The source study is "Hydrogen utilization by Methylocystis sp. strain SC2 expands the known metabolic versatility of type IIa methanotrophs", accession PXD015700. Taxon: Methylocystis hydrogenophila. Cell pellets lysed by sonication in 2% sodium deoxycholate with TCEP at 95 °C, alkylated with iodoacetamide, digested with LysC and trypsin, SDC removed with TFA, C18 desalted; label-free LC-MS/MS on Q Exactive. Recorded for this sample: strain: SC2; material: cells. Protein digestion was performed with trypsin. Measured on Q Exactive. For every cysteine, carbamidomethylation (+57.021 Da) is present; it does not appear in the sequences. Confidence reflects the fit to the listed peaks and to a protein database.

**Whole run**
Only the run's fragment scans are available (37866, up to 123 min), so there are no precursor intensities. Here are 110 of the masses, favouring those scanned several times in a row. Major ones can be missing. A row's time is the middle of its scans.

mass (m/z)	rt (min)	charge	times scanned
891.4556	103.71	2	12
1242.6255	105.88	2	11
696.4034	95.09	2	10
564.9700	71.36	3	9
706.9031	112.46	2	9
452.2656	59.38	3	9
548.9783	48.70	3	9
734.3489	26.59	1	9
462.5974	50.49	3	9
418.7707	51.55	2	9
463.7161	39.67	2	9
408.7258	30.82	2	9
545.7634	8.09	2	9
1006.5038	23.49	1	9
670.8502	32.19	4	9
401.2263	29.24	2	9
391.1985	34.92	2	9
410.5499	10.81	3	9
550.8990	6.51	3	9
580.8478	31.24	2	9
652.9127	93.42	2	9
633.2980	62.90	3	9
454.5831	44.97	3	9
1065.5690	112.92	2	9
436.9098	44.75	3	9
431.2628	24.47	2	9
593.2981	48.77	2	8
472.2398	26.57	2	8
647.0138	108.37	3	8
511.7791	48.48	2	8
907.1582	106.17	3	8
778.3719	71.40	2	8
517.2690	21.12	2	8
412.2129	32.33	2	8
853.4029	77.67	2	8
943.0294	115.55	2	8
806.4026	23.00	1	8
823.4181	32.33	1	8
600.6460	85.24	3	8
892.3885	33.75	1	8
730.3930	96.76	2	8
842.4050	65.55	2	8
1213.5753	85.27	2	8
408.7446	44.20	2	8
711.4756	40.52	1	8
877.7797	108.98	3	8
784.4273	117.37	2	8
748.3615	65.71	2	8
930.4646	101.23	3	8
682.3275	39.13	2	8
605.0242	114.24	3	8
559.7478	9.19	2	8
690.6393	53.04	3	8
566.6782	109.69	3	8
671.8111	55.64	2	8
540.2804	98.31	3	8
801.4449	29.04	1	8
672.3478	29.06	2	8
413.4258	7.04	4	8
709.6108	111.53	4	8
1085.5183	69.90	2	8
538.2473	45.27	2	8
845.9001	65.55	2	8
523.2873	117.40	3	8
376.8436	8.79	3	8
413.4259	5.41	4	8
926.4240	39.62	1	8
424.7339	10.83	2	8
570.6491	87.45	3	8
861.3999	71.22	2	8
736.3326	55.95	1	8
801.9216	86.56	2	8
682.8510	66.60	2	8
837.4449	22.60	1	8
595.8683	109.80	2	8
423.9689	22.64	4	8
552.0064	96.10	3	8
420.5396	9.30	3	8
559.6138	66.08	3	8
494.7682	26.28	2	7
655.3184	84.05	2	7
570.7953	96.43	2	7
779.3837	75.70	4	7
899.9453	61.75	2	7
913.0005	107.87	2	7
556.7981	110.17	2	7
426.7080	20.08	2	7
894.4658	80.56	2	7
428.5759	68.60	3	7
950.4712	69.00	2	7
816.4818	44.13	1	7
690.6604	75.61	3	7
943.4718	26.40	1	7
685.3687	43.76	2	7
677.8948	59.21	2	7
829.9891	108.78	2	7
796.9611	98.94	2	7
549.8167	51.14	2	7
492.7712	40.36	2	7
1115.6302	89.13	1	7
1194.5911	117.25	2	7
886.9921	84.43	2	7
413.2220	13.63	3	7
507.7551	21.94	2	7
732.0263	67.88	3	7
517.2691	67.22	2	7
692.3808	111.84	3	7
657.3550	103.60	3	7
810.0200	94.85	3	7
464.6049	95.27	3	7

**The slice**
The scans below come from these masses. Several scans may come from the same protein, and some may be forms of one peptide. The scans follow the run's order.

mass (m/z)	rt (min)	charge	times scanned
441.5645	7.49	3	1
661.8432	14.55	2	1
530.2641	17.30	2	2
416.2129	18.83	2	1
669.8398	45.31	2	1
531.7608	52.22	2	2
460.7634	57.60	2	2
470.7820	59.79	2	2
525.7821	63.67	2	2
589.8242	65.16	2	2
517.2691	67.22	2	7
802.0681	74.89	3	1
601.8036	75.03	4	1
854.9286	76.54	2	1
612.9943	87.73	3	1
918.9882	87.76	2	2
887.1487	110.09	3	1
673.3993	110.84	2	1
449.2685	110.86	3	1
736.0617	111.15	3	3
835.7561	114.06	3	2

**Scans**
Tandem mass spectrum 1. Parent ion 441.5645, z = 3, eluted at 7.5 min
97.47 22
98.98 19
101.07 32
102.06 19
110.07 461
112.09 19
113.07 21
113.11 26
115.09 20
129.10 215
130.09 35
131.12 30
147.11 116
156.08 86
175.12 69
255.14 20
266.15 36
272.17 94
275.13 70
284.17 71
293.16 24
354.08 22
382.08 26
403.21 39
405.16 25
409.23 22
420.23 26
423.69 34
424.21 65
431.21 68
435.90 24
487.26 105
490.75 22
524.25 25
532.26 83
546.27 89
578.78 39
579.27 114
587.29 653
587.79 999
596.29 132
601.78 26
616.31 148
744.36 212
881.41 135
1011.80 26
Top candidate: IQTVHQETNPR - high, 99%
From: Carbamoyltransferase (F7D13_08330, A0ABX6EJJ1, Methylocystis rosea)
Peaks accounted for:
97.47 22 ?
98.98 19 ?
101.07 32 immonium Q
102.06 19 immonium E
110.07 461 immonium H
112.09 19 immonium R-NH3
113.07 21 ?
113.11 26 ?
115.09 20 ?
129.10 215 ?
130.09 35 ?
131.12 30 ?
147.11 116 ?
156.08 86 ?
175.12 69 y1
255.14 20 y2-NH3
266.15 36 ?
272.17 94 y2
275.13 70 ?
284.17 71 ?
293.16 24 ?
354.08 22 ?
382.08 26 ?
403.21 39 ?
405.16 25 ?
409.23 22 ?
420.23 26 ?
423.69 34 ?
424.21 65 ?
431.21 68 ?
435.90 24 ?
487.26 105 y4
490.75 22 y8 2+
524.25 25 ?
532.26 83 y9-H2O 2+
546.27 89 ?
578.78 39 ?
579.27 114 ?
587.29 653 ?
587.79 999 ?
596.29 132 y10-H2O 2+
601.78 26 ?
616.31 148 y5
744.36 212 y6
881.41 135 y7
1011.80 26 ?

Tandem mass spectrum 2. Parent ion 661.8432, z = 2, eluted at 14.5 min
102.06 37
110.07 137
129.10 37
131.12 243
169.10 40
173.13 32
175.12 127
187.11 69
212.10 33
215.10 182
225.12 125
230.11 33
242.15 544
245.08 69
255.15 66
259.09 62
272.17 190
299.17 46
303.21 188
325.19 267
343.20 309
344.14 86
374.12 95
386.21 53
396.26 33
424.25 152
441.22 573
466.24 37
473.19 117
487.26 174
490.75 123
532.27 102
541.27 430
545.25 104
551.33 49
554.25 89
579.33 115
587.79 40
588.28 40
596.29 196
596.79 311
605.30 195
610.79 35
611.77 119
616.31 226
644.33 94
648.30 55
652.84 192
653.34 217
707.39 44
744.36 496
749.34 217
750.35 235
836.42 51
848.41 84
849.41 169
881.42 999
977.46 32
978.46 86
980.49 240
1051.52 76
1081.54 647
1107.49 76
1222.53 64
The same neutral mass as scan 1, at another charge, but 7 min later. Shared peaks include that scan's y1, y2, y4, y5, y6, y7 and y8 2+.
Top candidate: IQTVHQETNPR - high, 99%
From: Carbamoyltransferase (F7D13_08330, A0ABX6EJJ1, Methylocystis rosea)
Peaks accounted for:
102.06 37 immonium E
110.07 137 immonium H
129.10 37 ?
131.12 243 ?
169.10 40 ?
173.13 32 ?
175.12 127 y1
187.11 69 ?
212.10 33 NP internal
215.10 182 ?
225.12 125 b2-NH3
230.11 33 QT internal
242.15 544 b2
245.08 69 ?
255.15 66 y2-NH3
259.09 62 ?
272.17 190 y2
299.17 46 ?
303.21 188 ?
325.19 267 b3-H2O
343.20 309 b3
344.14 86 ?
374.12 95 ?
386.21 53 y3
396.26 33 ?
424.25 152 b4-H2O
441.22 573 y7 2+
466.24 37 QTVH internal
473.19 117 ?
487.26 174 y4
490.75 123 y8 2+
532.27 102 y9-H2O 2+
541.27 430 y9 2+
545.25 104 ?
551.33 49 a5
554.25 89 ?
579.33 115 b5
587.79 40 ?
588.28 40 ?
596.29 196 y10-H2O 2+
596.79 311 y10-NH3 2+
605.30 195 y10 2+
610.79 35 ?
611.77 119 ?
616.31 226 y5
644.33 94 ?
648.30 55 ?
652.84 192 p-H2O 2+
653.34 217 p-NH3 2+
707.39 44 b6
744.36 496 y6
749.34 217 ?
750.35 235 ?
836.42 51 b7
848.41 84 ?
849.41 169 ?
881.42 999 y7
977.46 32 ?
978.46 86 ?
980.49 240 y8
1051.52 76 b9
1081.54 647 y9
1107.49 76 ?
1222.53 64 ?

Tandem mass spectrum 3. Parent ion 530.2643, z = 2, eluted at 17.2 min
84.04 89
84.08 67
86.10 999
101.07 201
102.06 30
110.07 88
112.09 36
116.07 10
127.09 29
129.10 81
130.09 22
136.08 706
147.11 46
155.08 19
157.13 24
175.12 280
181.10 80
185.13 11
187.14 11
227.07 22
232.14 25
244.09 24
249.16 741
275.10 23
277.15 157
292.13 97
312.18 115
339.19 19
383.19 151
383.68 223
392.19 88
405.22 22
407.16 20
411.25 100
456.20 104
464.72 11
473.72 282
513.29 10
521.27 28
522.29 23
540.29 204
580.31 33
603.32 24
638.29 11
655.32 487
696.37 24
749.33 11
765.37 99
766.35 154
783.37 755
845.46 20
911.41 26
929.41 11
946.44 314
Top candidate: none found

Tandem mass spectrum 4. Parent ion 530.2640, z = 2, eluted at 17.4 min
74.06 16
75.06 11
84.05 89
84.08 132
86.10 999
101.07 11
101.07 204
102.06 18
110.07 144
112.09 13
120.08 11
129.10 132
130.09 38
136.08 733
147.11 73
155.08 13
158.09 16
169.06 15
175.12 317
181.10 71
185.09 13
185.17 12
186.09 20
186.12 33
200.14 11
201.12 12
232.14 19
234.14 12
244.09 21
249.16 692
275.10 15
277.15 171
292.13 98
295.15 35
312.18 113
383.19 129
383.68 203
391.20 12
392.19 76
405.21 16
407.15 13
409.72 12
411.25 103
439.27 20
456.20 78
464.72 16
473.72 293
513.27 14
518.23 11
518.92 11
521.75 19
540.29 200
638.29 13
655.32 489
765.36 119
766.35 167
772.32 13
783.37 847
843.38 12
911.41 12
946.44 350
Top candidate: no peptide assigned

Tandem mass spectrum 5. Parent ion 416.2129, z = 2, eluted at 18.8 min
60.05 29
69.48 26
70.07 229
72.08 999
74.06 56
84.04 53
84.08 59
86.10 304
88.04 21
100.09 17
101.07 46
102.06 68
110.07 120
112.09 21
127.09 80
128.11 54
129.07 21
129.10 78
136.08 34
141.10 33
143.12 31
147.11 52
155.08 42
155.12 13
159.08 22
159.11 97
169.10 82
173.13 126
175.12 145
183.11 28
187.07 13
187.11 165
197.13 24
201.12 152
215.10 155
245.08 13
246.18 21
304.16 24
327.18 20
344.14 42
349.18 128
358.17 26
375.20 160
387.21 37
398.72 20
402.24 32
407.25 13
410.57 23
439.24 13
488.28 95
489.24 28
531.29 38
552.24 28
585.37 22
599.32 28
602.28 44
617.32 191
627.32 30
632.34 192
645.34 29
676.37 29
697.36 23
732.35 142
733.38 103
Top candidate: VDEIAER - high, 99%
From: MBL fold metallo-hydrolase (EHO51_02400, A0A3G8M3G8, Methylocystis rosea)
Peaks accounted for:
60.05 29 ?
69.48 26 ?
70.07 229 ?
72.08 999 immonium V
74.06 56 ?
84.04 53 immonium E-H2O
84.08 59 ?
86.10 304 immonium L/I
88.04 21 immonium D
100.09 17 ?
101.07 46 ?
102.06 68 immonium E
110.07 120 ?
112.09 21 immonium R-NH3
127.09 80 ?
128.11 54 ?
129.07 21 ?
129.10 78 ?
136.08 34 ?
141.10 33 ?
143.12 31 ?
147.11 52 ?
155.08 42 ?
155.12 13 ?
159.08 22 ?
159.11 97 ?
169.10 82 ?
173.13 126 ?
175.12 145 y1
183.11 28 ?
187.07 13 ?
187.11 165 a2
197.13 24 ?
201.12 152 ?
215.10 155 b2
245.08 13 DE internal
246.18 21 ?
304.16 24 y2
327.18 20 ?
344.14 42 b3
349.18 128 ?
358.17 26 ?
375.20 160 y3
387.21 37 ?
398.72 20 ?
402.24 32 ?
407.25 13 ?
410.57 23 ?
439.24 13 ?
488.28 95 y4
489.24 28 ?
531.29 38 ?
552.24 28 ?
585.37 22 ?
599.32 28 y5-H2O
602.28 44 ?
617.32 191 y5
627.32 30 ?
632.34 192 ?
645.34 29 ?
676.37 29 ?
697.36 23 ?
732.35 142 y6
733.38 103 ?

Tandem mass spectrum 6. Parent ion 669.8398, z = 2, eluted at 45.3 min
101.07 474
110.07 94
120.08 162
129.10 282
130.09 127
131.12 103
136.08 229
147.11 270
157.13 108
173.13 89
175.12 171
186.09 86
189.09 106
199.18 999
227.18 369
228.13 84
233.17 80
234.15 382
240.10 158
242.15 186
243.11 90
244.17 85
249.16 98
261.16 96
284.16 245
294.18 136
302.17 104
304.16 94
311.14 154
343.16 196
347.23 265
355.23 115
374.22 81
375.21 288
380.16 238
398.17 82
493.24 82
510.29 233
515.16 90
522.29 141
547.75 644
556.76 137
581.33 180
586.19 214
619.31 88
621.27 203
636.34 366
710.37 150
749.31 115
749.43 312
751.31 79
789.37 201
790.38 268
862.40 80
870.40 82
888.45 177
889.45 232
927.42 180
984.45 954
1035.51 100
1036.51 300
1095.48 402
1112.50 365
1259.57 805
Top candidate: ILQGGCEAYLSK - high, 99%
From: Response regulator (EHO51_10210, A0A3G8M5R6, Methylocystis rosea)
Peaks accounted for:
101.07 474 immonium Q
110.07 94 ?
120.08 162 ?
129.10 282 y1-H2O
130.09 127 y1-NH3
131.12 103 ?
136.08 229 immonium Y
147.11 270 y1
157.13 108 ?
173.13 89 ?
175.12 171 ?
186.09 86 QG internal
189.09 106 ?
199.18 999 a2
227.18 369 b2
228.13 84 ?
233.17 80 ?
234.15 382 y2
240.10 158 ?
242.15 186 LQ internal
243.11 90 QGG internal
244.17 85 ?
249.16 98 ?
261.16 96 ?
284.16 245 ?
294.18 136 ?
302.17 104 ?
304.16 94 ?
311.14 154 ?
343.16 196 ?
347.23 265 y3
355.23 115 b3
374.22 81 ?
375.21 288 ?
380.16 238 ?
398.17 82 ?
493.24 82 ?
510.29 233 y4
515.16 90 ?
522.29 141 ?
547.75 644 y10-H2O 2+
556.76 137 y10 2+
581.33 180 y5
586.19 214 ?
619.31 88 ?
621.27 203 ?
636.34 366 ?
710.37 150 y6
749.31 115 ?
749.43 312 ?
751.31 79 ?
789.37 201 ?
790.38 268 ?
862.40 80 ?
870.40 82 y7
888.45 177 ?
889.45 232 ?
927.42 180 y8
984.45 954 y9
1035.51 100 ?
1036.51 300 ?
1095.48 402 y10-NH3
1112.50 365 y10
1259.57 805 ?

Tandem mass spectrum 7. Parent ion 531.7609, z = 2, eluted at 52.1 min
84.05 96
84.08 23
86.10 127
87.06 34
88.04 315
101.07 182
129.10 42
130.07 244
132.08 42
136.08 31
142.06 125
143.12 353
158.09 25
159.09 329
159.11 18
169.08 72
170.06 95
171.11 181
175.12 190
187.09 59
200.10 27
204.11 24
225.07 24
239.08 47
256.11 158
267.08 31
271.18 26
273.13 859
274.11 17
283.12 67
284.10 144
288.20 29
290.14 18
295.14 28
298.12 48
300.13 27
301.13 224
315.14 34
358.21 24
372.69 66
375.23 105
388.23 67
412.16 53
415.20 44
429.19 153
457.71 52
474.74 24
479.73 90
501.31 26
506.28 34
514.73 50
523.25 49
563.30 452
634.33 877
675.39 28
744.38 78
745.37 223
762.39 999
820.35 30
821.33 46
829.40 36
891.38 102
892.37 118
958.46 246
Top candidate: NWQAGMSLR - high, 99%
From: Alpha-amylase (F7D13_10475, A0ABX6EIE3, Methylocystis rosea)
Peaks accounted for:
84.05 96 immonium Q-NH3
84.08 23 ?
86.10 127 immonium L/I
87.06 34 a1
88.04 315 ?
101.07 182 immonium Q
129.10 42 ?
130.07 244 ?
132.08 42 ?
136.08 31 ?
142.06 125 ?
143.12 353 ?
158.09 25 y1-NH3
159.09 329 immonium W
159.11 18 ?
169.08 72 ?
170.06 95 ?
171.11 181 ?
175.12 190 y1
187.09 59 ?
200.10 27 QA internal
204.11 24 ?
225.07 24 ?
239.08 47 ?
256.11 158 ?
267.08 31 ?
271.18 26 y2-NH3
273.13 859 a2
274.11 17 ?
283.12 67 b2-H2O
284.10 144 b2-NH3
288.20 29 y2
290.14 18 ?
295.14 28 ?
298.12 48 ?
300.13 27 ?
301.13 224 b2
315.14 34 WQ internal
358.21 24 y3-NH3
372.69 66 y7-H2O 2+
375.23 105 y3
388.23 67 ?
412.16 53 b3-NH3
415.20 44 ?
429.19 153 b3
457.71 52 ?
474.74 24 y8 2+
479.73 90 ?
501.31 26 ?
506.28 34 y4
514.73 50 ?
523.25 49 p-NH3 2+
563.30 452 y5
634.33 877 y6
675.39 28 ?
744.38 78 y7-H2O
745.37 223 y7-NH3
762.39 999 y7
820.35 30 ?
821.33 46 ?
829.40 36 ?
891.38 102 ?
892.37 118 ?
958.46 246 ?

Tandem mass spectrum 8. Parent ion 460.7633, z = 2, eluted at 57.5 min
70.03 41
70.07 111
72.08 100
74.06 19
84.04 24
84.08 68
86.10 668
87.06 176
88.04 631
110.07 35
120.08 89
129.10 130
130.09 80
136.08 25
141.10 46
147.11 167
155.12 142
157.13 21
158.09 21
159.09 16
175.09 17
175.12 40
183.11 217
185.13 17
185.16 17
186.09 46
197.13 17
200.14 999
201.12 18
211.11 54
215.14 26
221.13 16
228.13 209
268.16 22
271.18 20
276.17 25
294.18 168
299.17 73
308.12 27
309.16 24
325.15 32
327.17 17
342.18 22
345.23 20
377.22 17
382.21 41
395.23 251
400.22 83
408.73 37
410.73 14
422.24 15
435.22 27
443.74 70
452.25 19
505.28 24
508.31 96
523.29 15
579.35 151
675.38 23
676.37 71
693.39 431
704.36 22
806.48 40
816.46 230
Top candidate: NLNALTFK - high, 99%
From: Alpha-amylase (F7D13_10475, A0ABX6EIE3, Methylocystis rosea)
Peaks accounted for:
70.03 41 ?
70.07 111 ?
72.08 100 ?
74.06 19 immonium T
84.04 24 ?
84.08 68 immonium K-NH3
86.10 668 immonium L/I
87.06 176 a1
88.04 631 ?
110.07 35 ?
120.08 89 immonium F
129.10 130 y1-H2O
130.09 80 y1-NH3
136.08 25 ?
141.10 46 ?
147.11 167 y1
155.12 142 ?
157.13 21 AL-CO internal
158.09 21 NA-CO internal
159.09 16 ?
175.09 17 ?
175.12 40 ?
183.11 217 ?
185.13 17 AL internal
185.16 17 ?
186.09 46 NA internal
197.13 17 LT-H2O internal
200.14 999 a2
201.12 18 ?
211.11 54 b2-NH3
215.14 26 LT internal
221.13 16 ?
228.13 209 b2
268.16 22 ?
271.18 20 ?
276.17 25 y2-H2O
294.18 168 y2
299.17 73 LNA internal
308.12 27 ?
309.16 24 ?
325.15 32 b3-NH3
327.17 17 ?
342.18 22 b3
345.23 20 ?
377.22 17 y3-H2O
382.21 41 ?
395.23 251 y3
400.22 83 NALT internal
408.73 37 ?
410.73 14 ?
422.24 15 ?
435.22 27 ?
443.74 70 ?
452.25 19 p-NH3 2+
505.28 24 ?
508.31 96 y4
523.29 15 ?
579.35 151 y5
675.38 23 y6-H2O
676.37 71 y6-NH3
693.39 431 y6
704.36 22 ?
806.48 40 y7
816.46 230 ?

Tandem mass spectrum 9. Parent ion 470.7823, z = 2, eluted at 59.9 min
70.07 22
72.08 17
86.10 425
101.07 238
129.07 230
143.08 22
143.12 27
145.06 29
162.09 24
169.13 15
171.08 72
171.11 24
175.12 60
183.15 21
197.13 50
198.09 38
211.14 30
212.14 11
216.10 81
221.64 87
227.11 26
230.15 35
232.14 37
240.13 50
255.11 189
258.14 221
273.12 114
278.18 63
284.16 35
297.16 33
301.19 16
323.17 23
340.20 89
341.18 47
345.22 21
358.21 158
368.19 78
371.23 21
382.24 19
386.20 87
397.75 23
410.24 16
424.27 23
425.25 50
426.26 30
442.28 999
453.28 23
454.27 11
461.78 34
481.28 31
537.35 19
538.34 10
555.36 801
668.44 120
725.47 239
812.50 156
Top candidate: GASGILPLGR - high, 99%
From: Alpha-amylase (F7D13_10475, A0ABX6EIE3, Methylocystis rosea)
Peaks accounted for:
70.07 22 immonium P
72.08 17 ?
86.10 425 immonium L/I
101.07 238 a2
129.07 230 b2
143.08 22 ?
143.12 27 GI-CO internal
145.06 29 SG internal
162.09 24 ?
169.13 15 ?
171.08 72 ?
171.11 24 GI internal
175.12 60 y1
183.15 21 LP-CO internal
197.13 50 ?
198.09 38 b3-H2O
211.14 30 LP internal
212.14 11 ?
216.10 81 b3
221.64 87 ?
227.11 26 ?
230.15 35 ?
232.14 37 y2
240.13 50 SGI-H2O internal
255.11 189 b4-H2O
258.14 221 SGI internal
273.12 114 b4
278.18 63 y5 2+
284.16 35 ?
297.16 33 ?
301.19 16 ?
323.17 23 ?
340.20 89 ?
341.18 47 ?
345.22 21 y3
358.21 158 a5
368.19 78 b5-H2O
371.23 21 SGIL internal
382.24 19 ?
386.20 87 b5
397.75 23 y8-H2O 2+
410.24 16 ?
424.27 23 y4-H2O
425.25 50 y4-NH3
426.26 30 ?
442.28 999 y4
453.28 23 ?
454.27 11 ?
461.78 34 p-H2O 2+
481.28 31 b6-H2O
537.35 19 ?
538.34 10 y5-NH3
555.36 801 y5
668.44 120 y6
725.47 239 y7
812.50 156 y8

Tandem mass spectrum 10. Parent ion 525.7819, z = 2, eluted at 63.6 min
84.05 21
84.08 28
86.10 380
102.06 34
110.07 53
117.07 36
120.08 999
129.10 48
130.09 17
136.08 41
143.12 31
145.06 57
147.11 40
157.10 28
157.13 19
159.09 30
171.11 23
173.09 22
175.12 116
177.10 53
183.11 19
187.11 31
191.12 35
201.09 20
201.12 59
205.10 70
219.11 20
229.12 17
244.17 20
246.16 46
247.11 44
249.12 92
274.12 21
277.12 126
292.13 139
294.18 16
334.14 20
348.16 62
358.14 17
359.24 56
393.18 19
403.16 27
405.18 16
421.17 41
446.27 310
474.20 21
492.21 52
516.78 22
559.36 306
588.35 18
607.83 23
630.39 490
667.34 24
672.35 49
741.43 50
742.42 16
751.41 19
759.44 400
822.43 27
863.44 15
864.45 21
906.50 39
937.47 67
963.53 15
Top candidate: SGFEAISLAR - high, 99%
From: Response regulator (EHO51_10210, A0A3G8M5R6, Methylocystis rosea)
Peaks accounted for:
84.05 21 immonium E-H2O
84.08 28 ?
86.10 380 immonium L/I
102.06 34 immonium E
110.07 53 ?
117.07 36 a2
120.08 999 immonium F
129.10 48 ?
130.09 17 ?
136.08 41 ?
143.12 31 ?
145.06 57 b2
147.11 40 ?
157.10 28 ?
157.13 19 ?
159.09 30 ?
171.11 23 ?
173.09 22 EA-CO internal
175.12 116 y1
177.10 53 GF-CO internal
183.11 19 IS-H2O internal
187.11 31 ?
191.12 35 ?
201.09 20 EA internal
201.12 59 IS internal
205.10 70 GF internal
219.11 20 ?
229.12 17 ?
244.17 20 ?
246.16 46 y2
247.11 44 ?
249.12 92 FE-CO internal
274.12 21 b3-H2O
277.12 126 FE internal
292.13 139 b3
294.18 16 ?
334.14 20 GFE internal
348.16 62 FEA internal
358.14 17 ?
359.24 56 y3
393.18 19 a4
403.16 27 b4-H2O
405.18 16 GFEA internal
421.17 41 b4
446.27 310 y4
474.20 21 b5-H2O
492.21 52 b5
516.78 22 p-H2O 2+
559.36 306 y5
588.35 18 ?
607.83 23 ?
630.39 490 y6
667.34 24 ?
672.35 49 ?
741.43 50 y7-H2O
742.42 16 ?
751.41 19 ?
759.44 400 y7
822.43 27 ?
863.44 15 ?
864.45 21 ?
906.50 39 y8
937.47 67 ?
963.53 15 y9

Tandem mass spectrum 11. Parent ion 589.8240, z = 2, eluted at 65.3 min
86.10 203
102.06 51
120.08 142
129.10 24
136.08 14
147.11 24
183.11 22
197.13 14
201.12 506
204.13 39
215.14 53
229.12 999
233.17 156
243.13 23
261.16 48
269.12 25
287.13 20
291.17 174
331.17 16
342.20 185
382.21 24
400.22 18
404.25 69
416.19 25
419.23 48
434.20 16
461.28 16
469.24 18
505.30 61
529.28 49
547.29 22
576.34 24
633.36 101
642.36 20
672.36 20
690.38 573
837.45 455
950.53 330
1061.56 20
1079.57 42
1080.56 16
Top candidate: no reliable match

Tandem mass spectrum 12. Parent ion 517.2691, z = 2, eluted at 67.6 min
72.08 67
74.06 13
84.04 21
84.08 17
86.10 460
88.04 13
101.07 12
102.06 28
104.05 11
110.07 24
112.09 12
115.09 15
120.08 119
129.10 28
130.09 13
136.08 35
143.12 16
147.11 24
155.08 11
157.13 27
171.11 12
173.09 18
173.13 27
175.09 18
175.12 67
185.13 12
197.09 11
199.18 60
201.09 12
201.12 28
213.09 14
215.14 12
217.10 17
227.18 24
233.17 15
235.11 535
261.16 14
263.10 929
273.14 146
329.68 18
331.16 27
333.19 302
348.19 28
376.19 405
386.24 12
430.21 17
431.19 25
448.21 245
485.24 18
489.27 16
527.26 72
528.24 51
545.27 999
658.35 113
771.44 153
Top candidate: DFLLPDGTR - high, 99%
From: Alpha-amylase (F7D13_10475, A0ABX6EIE3, Methylocystis rosea)
Peaks accounted for:
72.08 67 ?
74.06 13 immonium T
84.04 21 ?
84.08 17 ?
86.10 460 immonium L/I
88.04 13 a1
101.07 12 ?
102.06 28 ?
104.05 11 ?
110.07 24 ?
112.09 12 immonium R-NH3
115.09 15 ?
120.08 119 immonium F
129.10 28 ?
130.09 13 ?
136.08 35 ?
143.12 16 ?
147.11 24 ?
155.08 11 ?
157.13 27 ?
171.11 12 ?
173.09 18 ?
173.13 27 ?
175.09 18 ?
175.12 67 y1
185.13 12 ?
197.09 11 ?
199.18 60 LL-CO internal
201.09 12 ?
201.12 28 ?
213.09 14 PD internal
215.14 12 ?
217.10 17 ?
227.18 24 LL internal
233.17 15 FL-CO internal
235.11 535 a2
261.16 14 FL internal
263.10 929 b2
273.14 146 y5 2+
329.68 18 y6 2+
331.16 27 ?
333.19 302 y3
348.19 28 a3
376.19 405 b3
386.24 12 ?
430.21 17 y4-H2O
431.19 25 y4-NH3
448.21 245 y4
485.24 18 ?
489.27 16 b4
527.26 72 y5-H2O
528.24 51 y5-NH3
545.27 999 y5
658.35 113 y6
771.44 153 y7

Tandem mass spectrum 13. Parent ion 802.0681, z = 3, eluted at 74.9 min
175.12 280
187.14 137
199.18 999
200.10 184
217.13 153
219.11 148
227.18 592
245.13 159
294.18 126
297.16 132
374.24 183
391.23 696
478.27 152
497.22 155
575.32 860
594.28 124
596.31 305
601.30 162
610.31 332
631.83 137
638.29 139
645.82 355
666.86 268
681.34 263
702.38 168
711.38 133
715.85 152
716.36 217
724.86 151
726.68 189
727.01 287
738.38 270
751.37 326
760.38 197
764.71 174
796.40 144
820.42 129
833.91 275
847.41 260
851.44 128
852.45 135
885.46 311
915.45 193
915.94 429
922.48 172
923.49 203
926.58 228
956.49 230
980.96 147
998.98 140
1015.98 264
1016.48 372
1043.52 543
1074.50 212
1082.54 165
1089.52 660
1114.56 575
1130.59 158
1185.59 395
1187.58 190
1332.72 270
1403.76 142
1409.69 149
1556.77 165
Top candidate: LLFAEHHFSHAASAFYPSPFK - high, 99%
From: Carbamoyltransferase (F7D13_08330, A0ABX6EJJ1, Methylocystis rosea)
Peaks accounted for:
175.12 280 ?
187.14 137 ?
199.18 999 a2
200.10 184 ?
217.13 153 PF-CO internal
219.11 148 FA internal
227.18 592 b2
245.13 159 PF internal
294.18 126 y2
297.16 132 ?
374.24 183 b3
391.23 696 y3
478.27 152 y4
497.22 155 ?
575.32 860 y5
594.28 124 ?
596.31 305 ?
601.30 162 b10-H2O 2+
610.31 332 b10 2+
631.83 137 ?
638.29 139 ?
645.82 355 b11 2+
666.86 268 ?
681.34 263 b12 2+
702.38 168 ?
711.38 133 b6
715.85 152 b13-H2O 2+
716.36 217 b13-H2O 2+ iso1
724.86 151 b13 2+
726.68 189 y19 3+
727.01 287 y19 3+ iso1
738.38 270 y6
751.37 326 b14-H2O 2+
760.38 197 b14 2+
764.71 174 ?
796.40 144 p-NH3 3+
820.42 129 ?
833.91 275 b15 2+
847.41 260 y15 2+
851.44 128 ?
852.45 135 ?
885.46 311 y7
915.45 193 ?
915.94 429 y16 2+
922.48 172 ?
923.49 203 ?
926.58 228 ?
956.49 230 y8
980.96 147 ?
998.98 140 ?
1015.98 264 y18 2+
1016.48 372 y18 2+ iso1
1043.52 543 y9
1074.50 212 ?
1082.54 165 b9
1089.52 660 y19 2+
1114.56 575 y10
1130.59 158 ?
1185.59 395 y11
1187.58 190 ?
1332.72 270 ?
1403.76 142 ?
1409.69 149 y13
1556.77 165 y14

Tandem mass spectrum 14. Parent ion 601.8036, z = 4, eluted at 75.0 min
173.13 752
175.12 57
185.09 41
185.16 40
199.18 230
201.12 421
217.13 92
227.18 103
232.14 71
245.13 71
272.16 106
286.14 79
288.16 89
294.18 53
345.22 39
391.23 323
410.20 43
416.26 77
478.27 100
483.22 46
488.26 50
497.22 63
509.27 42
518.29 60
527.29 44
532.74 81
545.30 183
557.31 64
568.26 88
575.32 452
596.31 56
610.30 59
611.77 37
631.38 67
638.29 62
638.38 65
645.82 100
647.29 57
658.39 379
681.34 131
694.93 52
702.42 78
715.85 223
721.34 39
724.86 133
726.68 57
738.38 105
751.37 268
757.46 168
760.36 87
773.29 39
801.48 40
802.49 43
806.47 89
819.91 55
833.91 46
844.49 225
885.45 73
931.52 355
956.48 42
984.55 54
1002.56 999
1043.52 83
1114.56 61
Same neutral mass as scan 13, in a different charge state and at about the same time. Shared peaks include that scan's y4, y5, y6, y7, y8, y9, y10 and y19 3+.
Top candidate: LLFAEHHFSHAASAFYPSPFK - high, 99%
From: Carbamoyltransferase (F7D13_08330, A0ABX6EJJ1, Methylocystis rosea)
Peaks accounted for:
173.13 752 ?
175.12 57 ?
185.09 41 ?
185.16 40 ?
199.18 230 a2
201.12 421 ?
217.13 92 ?
227.18 103 b2
232.14 71 ?
245.13 71 ?
272.16 106 ?
286.14 79 ?
288.16 89 y5 2+
294.18 53 y2
345.22 39 ?
391.23 323 y3
410.20 43 ?
416.26 77 ?
478.27 100 y4
483.22 46 ?
488.26 50 ?
497.22 63 ?
509.27 42 ?
518.29 60 ?
527.29 44 ?
532.74 81 ?
545.30 183 ?
557.31 64 y5-H2O
568.26 88 ?
575.32 452 y5
596.31 56 ?
610.30 59 b10 2+
611.77 37 ?
631.38 67 ?
638.29 62 ?
638.38 65 ?
645.82 100 b11 2+
647.29 57 ?
658.39 379 ?
681.34 131 b12 2+
694.93 52 ?
702.42 78 ?
715.85 223 b13-H2O 2+
721.34 39 ?
724.86 133 b13 2+
726.68 57 y19 3+
738.38 105 y6
751.37 268 b14-H2O 2+
757.46 168 ?
760.36 87 ?
773.29 39 ?
801.48 40 ?
802.49 43 ?
806.47 89 ?
819.91 55 ?
833.91 46 b15 2+
844.49 225 ?
885.45 73 y7
931.52 355 ?
956.48 42 y8
984.55 54 ?
1002.56 999 ?
1043.52 83 y9
1114.56 61 y10
Probable co-eluting peptide: TVASSVIEAIGR, 2+, precursor 601.84. Ions: y1 175.12, b2 201.12, y2 232.14, b3 272.16, y3 345.22, y4 416.26, y5 545.30, y6 658.39, y7 757.46, y8 844.49, y9 931.52, y10 1002.56

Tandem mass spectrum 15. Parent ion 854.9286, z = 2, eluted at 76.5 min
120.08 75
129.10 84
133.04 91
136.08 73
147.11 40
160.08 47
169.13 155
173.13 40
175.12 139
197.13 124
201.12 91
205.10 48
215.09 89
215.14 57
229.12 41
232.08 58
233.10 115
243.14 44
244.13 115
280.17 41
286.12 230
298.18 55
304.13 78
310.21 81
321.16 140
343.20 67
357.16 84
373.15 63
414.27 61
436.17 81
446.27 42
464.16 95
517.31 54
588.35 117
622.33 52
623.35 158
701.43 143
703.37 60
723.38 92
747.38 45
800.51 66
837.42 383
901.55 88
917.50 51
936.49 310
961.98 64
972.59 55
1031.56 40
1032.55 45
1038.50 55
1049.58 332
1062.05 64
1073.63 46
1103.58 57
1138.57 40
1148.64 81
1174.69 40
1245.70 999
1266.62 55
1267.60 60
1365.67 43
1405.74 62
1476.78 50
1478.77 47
Top candidate: MTACPVLVNTSFNVR - high, 99%
From: Carbamoyltransferase (F7D13_08330, A0ABX6EJJ1, Methylocystis rosea)
Peaks accounted for:
120.08 75 immonium F
129.10 84 ?
133.04 91 immonium C(cam)
136.08 73 ?
147.11 40 ?
160.08 47 ?
169.13 155 PV-CO internal
173.13 40 ?
175.12 139 y1
197.13 124 PV internal
201.12 91 ?
205.10 48 a2
215.09 89 b2-H2O
215.14 57 ?
229.12 41 ?
232.08 58 AC internal
233.10 115 b2
243.14 44 ?
244.13 115 ?
280.17 41 ?
286.12 230 b3-H2O
298.18 55 ?
304.13 78 b3
310.21 81 PVL internal
321.16 140 ?
343.20 67 ?
357.16 84 CPV internal
373.15 63 ?
414.27 61 ?
436.17 81 a4
446.27 42 ?
464.16 95 b4
517.31 54 ?
588.35 117 ?
622.33 52 y5
623.35 158 y11 2+
701.43 143 ?
703.37 60 y12 2+
723.38 92 y6
747.38 45 ?
800.51 66 ?
837.42 383 y7
901.55 88 ?
917.50 51 ?
936.49 310 y8
961.98 64 ?
972.59 55 ?
1031.56 40 y9-H2O
1032.55 45 y9-NH3
1038.50 55 ?
1049.58 332 y9
1062.05 64 ?
1073.63 46 ?
1103.58 57 ?
1138.57 40 ?
1148.64 81 y10
1174.69 40 ?
1245.70 999 y11
1266.62 55 ?
1267.60 60 ?
1365.67 43 ?
1405.74 62 y12
1476.78 50 y13
1478.77 47 ?

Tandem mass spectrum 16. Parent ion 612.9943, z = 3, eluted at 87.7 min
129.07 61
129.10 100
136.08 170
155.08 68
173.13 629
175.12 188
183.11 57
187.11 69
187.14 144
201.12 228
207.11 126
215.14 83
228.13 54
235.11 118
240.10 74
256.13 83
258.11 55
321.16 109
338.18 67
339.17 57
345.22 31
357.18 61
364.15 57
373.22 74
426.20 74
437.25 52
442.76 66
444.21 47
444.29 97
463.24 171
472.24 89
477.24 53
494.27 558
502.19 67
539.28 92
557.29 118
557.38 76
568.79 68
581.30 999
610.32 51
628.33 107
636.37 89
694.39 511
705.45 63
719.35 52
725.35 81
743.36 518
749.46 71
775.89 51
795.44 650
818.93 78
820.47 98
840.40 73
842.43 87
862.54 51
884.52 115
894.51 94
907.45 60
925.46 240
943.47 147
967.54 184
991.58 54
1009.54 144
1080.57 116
Top candidate: SLPGTTSLADVTLSGVYR - high, 99%
From: Alpha-amylase (F7D13_10475, A0ABX6EIE3, Methylocystis rosea)
Peaks accounted for:
129.07 61 ?
129.10 100 ?
136.08 170 immonium Y
155.08 68 PG internal
173.13 629 a2
175.12 188 y1
183.11 57 b2-H2O
187.11 69 ?
187.14 144 TL-CO internal
201.12 228 b2
207.11 126 ?
215.14 83 TL internal
228.13 54 ?
235.11 118 ?
240.10 74 ?
256.13 83 PGT internal
258.11 55 ?
321.16 109 y2-NH3
338.18 67 y2
339.17 57 ?
345.22 31 ?
357.18 61 PGTT internal
364.15 57 ?
373.22 74 ?
426.20 74 ?
437.25 52 y3
442.76 66 ?
444.21 47 PGTTS internal
444.29 97 ?
463.24 171 ?
472.24 89 ?
477.24 53 ?
494.27 558 y4
502.19 67 ?
539.28 92 b6-H2O
557.29 118 b6
557.38 76 ?
568.79 68 ?
581.30 999 y5
610.32 51 ?
628.33 107 ?
636.37 89 ?
694.39 511 y6
705.45 63 ?
719.35 52 ?
725.35 81 ?
743.36 518 ?
749.46 71 ?
775.89 51 ?
795.44 650 y7
818.93 78 y16 2+
820.47 98 ?
840.40 73 ?
842.43 87 ?
862.54 51 ?
884.52 115 ?
894.51 94 y8
907.45 60 ?
925.46 240 b10-H2O
943.47 147 b10
967.54 184 ?
991.58 54 ?
1009.54 144 y9
1080.57 116 y10

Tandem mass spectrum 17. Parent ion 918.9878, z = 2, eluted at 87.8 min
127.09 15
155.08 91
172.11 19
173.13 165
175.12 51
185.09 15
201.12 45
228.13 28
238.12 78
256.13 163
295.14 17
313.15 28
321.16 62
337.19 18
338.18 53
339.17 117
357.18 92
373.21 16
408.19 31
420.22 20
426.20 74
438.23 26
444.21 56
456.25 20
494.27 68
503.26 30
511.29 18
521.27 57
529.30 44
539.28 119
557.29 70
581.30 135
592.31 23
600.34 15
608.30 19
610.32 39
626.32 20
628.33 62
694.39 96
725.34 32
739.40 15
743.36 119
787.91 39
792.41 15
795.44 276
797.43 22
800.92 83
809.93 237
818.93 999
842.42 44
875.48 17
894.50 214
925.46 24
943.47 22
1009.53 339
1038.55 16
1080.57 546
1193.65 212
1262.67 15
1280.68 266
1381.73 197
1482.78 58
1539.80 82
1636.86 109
The same neutral mass as scan 16, at another charge and at about the same time. The peaks in common include that scan's y4, y5, y6, y7, y8, y9, y10 and y16 2+.
Top candidate: SLPGTTSLADVTLSGVYR - high, 99%
From: Alpha-amylase (F7D13_10475, A0ABX6EIE3, Methylocystis rosea)
Peaks accounted for:
127.09 15 PG-CO internal
155.08 91 PG internal
172.11 19 ?
173.13 165 a2
175.12 51 y1
185.09 15 ?
201.12 45 b2
228.13 28 ?
238.12 78 PGT-H2O internal
256.13 163 PGT internal
295.14 17 ?
313.15 28 ?
321.16 62 y2-NH3
337.19 18 b4-H2O
338.18 53 y2
339.17 117 ?
357.18 92 PGTT internal
373.21 16 ?
408.19 31 ?
420.22 20 y3-NH3
426.20 74 ?
438.23 26 b5-H2O
444.21 56 PGTTS internal
456.25 20 b5
494.27 68 y4
503.26 30 ?
511.29 18 ?
521.27 57 ?
529.30 44 a6
539.28 119 b6-H2O
557.29 70 b6
581.30 135 y5
592.31 23 ?
600.34 15 ?
608.30 19 ?
610.32 39 ?
626.32 20 b7-H2O
628.33 62 ?
694.39 96 y6
725.34 32 ?
739.40 15 b8-H2O
743.36 119 ?
787.91 39 ?
792.41 15 ?
795.44 276 y7
797.43 22 ?
800.92 83 ?
809.93 237 y16-H2O 2+
818.93 999 y16 2+
842.42 44 ?
875.48 17 y17 2+
894.50 214 y8
925.46 24 b10-H2O
943.47 22 b10
1009.53 339 y9
1038.55 16 ?
1080.57 546 y10
1193.65 212 y11
1262.67 15 y12-H2O
1280.68 266 y12
1381.73 197 y13
1482.78 58 y14
1539.80 82 y15
1636.86 109 y16

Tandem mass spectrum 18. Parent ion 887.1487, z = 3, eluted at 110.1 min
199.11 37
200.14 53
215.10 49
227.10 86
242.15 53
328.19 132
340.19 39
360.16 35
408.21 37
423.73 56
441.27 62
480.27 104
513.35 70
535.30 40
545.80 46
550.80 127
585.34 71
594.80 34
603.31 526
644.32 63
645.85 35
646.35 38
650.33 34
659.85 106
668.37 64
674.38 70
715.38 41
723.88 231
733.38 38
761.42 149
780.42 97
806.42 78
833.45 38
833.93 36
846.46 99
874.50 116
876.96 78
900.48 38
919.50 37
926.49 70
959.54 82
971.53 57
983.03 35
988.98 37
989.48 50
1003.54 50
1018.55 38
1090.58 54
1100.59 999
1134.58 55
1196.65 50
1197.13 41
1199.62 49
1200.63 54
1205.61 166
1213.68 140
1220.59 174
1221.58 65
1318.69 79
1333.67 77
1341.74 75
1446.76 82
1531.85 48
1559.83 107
Top candidate: NHRPDLILMDIQLPEISGLEVTR - high, 99%
From: Response regulator (EHO51_10210, A0A3G8M5R6, Methylocystis rosea)
Peaks accounted for:
199.11 37 PE-CO internal
200.14 53 ?
215.10 49 ?
227.10 86 PE internal
242.15 53 IQ internal
328.19 132 ?
340.19 39 LPE internal
360.16 35 LMD internal
408.21 37 b3
423.73 56 b7 2+
441.27 62 ?
480.27 104 b8 2+
513.35 70 ?
535.30 40 ?
545.80 46 b9 2+
550.80 127 y10 2+
585.34 71 ?
594.80 34 b10-NH3 2+
603.31 526 b10 2+
644.32 63 ?
645.85 35 ?
646.35 38 ?
650.33 34 ?
659.85 106 b11 2+
668.37 64 ?
674.38 70 y6
715.38 41 ?
723.88 231 b12 2+
733.38 38 b6
761.42 149 y7
780.42 97 b13 2+
806.42 78 ?
833.45 38 ?
833.93 36 ?
846.46 99 b7
874.50 116 y8
876.96 78 ?
900.48 38 ?
919.50 37 ?
926.49 70 ?
959.54 82 b8
971.53 57 ?
983.03 35 ?
988.98 37 ?
989.48 50 ?
1003.54 50 y9
1018.55 38 ?
1090.58 54 b9
1100.59 999 y10
1134.58 55 b20-NH3 2+
1196.65 50 y11-NH3
1197.13 41 ?
1199.62 49 ?
1200.63 54 ?
1205.61 166 b10
1213.68 140 y11
1220.59 174 ?
1221.58 65 ?
1318.69 79 b11
1333.67 77 ?
1341.74 75 y12
1446.76 82 b12
1531.85 48 a13
1559.83 107 b13

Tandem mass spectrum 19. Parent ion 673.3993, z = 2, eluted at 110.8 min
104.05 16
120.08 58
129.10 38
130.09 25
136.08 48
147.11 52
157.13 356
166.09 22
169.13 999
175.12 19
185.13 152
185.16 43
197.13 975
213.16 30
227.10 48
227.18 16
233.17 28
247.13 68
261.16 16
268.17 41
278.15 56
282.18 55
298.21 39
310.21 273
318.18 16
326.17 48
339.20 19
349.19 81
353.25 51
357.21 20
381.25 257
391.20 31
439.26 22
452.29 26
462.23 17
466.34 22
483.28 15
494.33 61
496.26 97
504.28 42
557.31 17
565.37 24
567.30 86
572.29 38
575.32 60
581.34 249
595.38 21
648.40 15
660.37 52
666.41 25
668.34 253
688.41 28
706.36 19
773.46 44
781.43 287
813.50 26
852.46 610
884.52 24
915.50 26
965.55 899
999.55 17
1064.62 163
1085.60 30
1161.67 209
Top candidate: AIPVIAITAFAMK - high, 99%
From: Response regulator (EHO51_10210, A0A3G8M5R6, Methylocystis rosea)
Peaks accounted for:
104.05 16 immonium M
120.08 58 immonium F
129.10 38 y1-H2O
130.09 25 y1-NH3
136.08 48 ?
147.11 52 y1
157.13 356 a2
166.09 22 ?
169.13 999 PV-CO internal
175.12 19 ?
185.13 152 b2
185.16 43 VI-CO internal
197.13 975 PV internal
213.16 30 VI internal
227.10 48 ?
227.18 16 ?
233.17 28 ?
247.13 68 ?
261.16 16 ?
268.17 41 ?
278.15 56 y2
282.18 55 b3
298.21 39 IAI internal
310.21 273 IPV internal
318.18 16 ?
326.17 48 ?
339.20 19 ?
349.19 81 y3
353.25 51 a4
357.21 20 AITA internal
381.25 257 b4
391.20 31 TAFA internal
439.26 22 ?
452.29 26 ?
462.23 17 ?
466.34 22 a5
483.28 15 y9 2+
494.33 61 b5
496.26 97 y4
504.28 42 ?
557.31 17 ?
565.37 24 b6
567.30 86 y5
572.29 38 ?
575.32 60 ?
581.34 249 y11 2+
595.38 21 PVIAIT internal
648.40 15 ?
660.37 52 ?
666.41 25 ?
668.34 253 y6
688.41 28 ?
706.36 19 ?
773.46 44 ?
781.43 287 y7
813.50 26 ?
852.46 610 y8
884.52 24 ?
915.50 26 ?
965.55 899 y9
999.55 17 ?
1064.62 163 y10
1085.60 30 ?
1161.67 209 y11

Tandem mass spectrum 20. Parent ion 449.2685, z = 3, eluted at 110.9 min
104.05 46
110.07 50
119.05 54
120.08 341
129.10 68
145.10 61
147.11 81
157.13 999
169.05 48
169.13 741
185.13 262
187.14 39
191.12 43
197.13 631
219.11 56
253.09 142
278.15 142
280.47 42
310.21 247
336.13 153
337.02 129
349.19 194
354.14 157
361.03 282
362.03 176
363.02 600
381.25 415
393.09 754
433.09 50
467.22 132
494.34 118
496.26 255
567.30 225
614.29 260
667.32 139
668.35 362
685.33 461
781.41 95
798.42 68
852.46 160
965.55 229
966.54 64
Same neutral mass as scan 19, in a different charge state and at about the same time. Recurring here: that scan's y1, y2, y3, y4, y5, y6, y8 and y9.
Top candidate: AIPVIAITAFAMK - high, 99%
From: Response regulator (EHO51_10210, A0A3G8M5R6, Methylocystis rosea)
Peaks accounted for:
104.05 46 immonium M
110.07 50 ?
119.05 54 ?
120.08 341 immonium F
129.10 68 y1-H2O
145.10 61 ?
147.11 81 y1
157.13 999 a2
169.05 48 ?
169.13 741 PV-CO internal
185.13 262 b2
187.14 39 ?
191.12 43 AF-CO internal
197.13 631 PV internal
219.11 56 AF internal
253.09 142 ?
278.15 142 y2
280.47 42 ?
310.21 247 IPV internal
336.13 153 ?
337.02 129 ?
349.19 194 y3
354.14 157 ?
361.03 282 ?
362.03 176 ?
363.02 600 ?
381.25 415 b4
393.09 754 ?
433.09 50 ?
467.22 132 ?
494.34 118 b5
496.26 255 y4
567.30 225 y5
614.29 260 ?
667.32 139 ?
668.35 362 y6
685.33 461 ?
781.41 95 ?
798.42 68 ?
852.46 160 y8
965.55 229 y9
966.54 64 ?

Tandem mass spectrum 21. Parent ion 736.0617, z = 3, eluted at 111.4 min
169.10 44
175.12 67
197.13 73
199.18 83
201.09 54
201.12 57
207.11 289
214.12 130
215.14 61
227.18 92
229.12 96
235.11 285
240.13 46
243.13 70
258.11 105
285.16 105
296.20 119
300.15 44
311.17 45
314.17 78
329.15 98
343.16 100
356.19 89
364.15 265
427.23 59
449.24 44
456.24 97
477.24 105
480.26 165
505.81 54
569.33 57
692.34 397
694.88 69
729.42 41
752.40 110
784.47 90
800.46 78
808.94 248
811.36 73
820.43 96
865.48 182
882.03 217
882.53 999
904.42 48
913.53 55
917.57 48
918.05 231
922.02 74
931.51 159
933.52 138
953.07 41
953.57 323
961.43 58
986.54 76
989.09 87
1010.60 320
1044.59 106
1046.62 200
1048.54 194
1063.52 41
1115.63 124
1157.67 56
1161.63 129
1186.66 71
Top candidate: unassigned

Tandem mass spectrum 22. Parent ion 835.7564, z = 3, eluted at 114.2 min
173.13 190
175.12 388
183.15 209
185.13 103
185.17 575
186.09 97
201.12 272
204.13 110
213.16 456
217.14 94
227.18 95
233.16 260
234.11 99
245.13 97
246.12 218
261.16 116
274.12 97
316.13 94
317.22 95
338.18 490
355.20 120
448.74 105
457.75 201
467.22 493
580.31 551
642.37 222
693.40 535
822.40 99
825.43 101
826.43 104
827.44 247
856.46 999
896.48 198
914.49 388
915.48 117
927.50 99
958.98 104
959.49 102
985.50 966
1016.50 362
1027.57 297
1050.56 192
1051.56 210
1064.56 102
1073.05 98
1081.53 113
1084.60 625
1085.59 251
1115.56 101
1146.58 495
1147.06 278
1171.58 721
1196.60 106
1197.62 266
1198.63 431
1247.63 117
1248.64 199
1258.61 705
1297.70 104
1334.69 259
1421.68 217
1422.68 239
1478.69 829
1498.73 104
Top candidate: unknown

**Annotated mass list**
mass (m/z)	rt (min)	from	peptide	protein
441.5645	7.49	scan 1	IQTVHQETNPR	Carbamoyltransferase (A0ABX6EJJ1)
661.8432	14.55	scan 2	IQTVHQETNPR	Carbamoyltransferase (A0ABX6EJJ1)
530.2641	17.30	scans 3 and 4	not assigned	-
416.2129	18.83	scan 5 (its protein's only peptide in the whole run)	VDEIAER	MBL fold metallo-hydrolase (A0A3G8M3G8) (rests on one peptide)
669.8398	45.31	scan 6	ILQGGCEAYLSK	Response regulator (A0A3G8M5R6)
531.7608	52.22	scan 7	NWQAGMSLR	Alpha-amylase (A0ABX6EIE3)
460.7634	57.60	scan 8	NLNALTFK	Alpha-amylase (A0ABX6EIE3)
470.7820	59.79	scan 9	GASGILPLGR	Alpha-amylase (A0ABX6EIE3)
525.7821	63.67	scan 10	SGFEAISLAR	Response regulator (A0A3G8M5R6)
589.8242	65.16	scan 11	not assigned	-
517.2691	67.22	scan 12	DFLLPDGTR	Alpha-amylase (A0ABX6EIE3)
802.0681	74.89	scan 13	LLFAEHHFSHAASAFYPSPFK	Carbamoyltransferase (A0ABX6EJJ1)
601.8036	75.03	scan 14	LLFAEHHFSHAASAFYPSPFK	Carbamoyltransferase (A0ABX6EJJ1)
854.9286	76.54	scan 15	MTACPVLVNTSFNVR	Carbamoyltransferase (A0ABX6EJJ1)
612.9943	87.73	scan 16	SLPGTTSLADVTLSGVYR	Alpha-amylase (A0ABX6EIE3)
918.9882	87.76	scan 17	SLPGTTSLADVTLSGVYR	Alpha-amylase (A0ABX6EIE3)
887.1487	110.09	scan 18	NHRPDLILMDIQLPEISGLEVTR	Response regulator (A0A3G8M5R6)
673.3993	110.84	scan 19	AIPVIAITAFAMK	Response regulator (A0A3G8M5R6)
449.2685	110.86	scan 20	AIPVIAITAFAMK	Response regulator (A0A3G8M5R6)
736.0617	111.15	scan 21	not assigned	-
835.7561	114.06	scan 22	not assigned	-

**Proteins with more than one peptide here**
- Scans 1, 2, 13, 14 and 15: 3 peptides of Carbamoyltransferase (F7D13_08330, A0ABX6EJJ1, Methylocystis rosea). These scans cover residues 126-146, 526-536 and 547-561 of its 611 residues.
- Scans 6, 10, 18, 19 and 20: 4 peptides of Response regulator (EHO51_10210, A0A3G8M5R6, Methylocystis rosea). These scans cover residues 34-66, 76-88 and 94-105 of its 124 residues.
- Scans 7, 8, 9, 12, 16 and 17: 5 peptides of Alpha-amylase (F7D13_10475, A0ABX6EIE3, Methylocystis rosea). These scans cover residues 173-208, 236-244 and 414-422 of its 425 residues.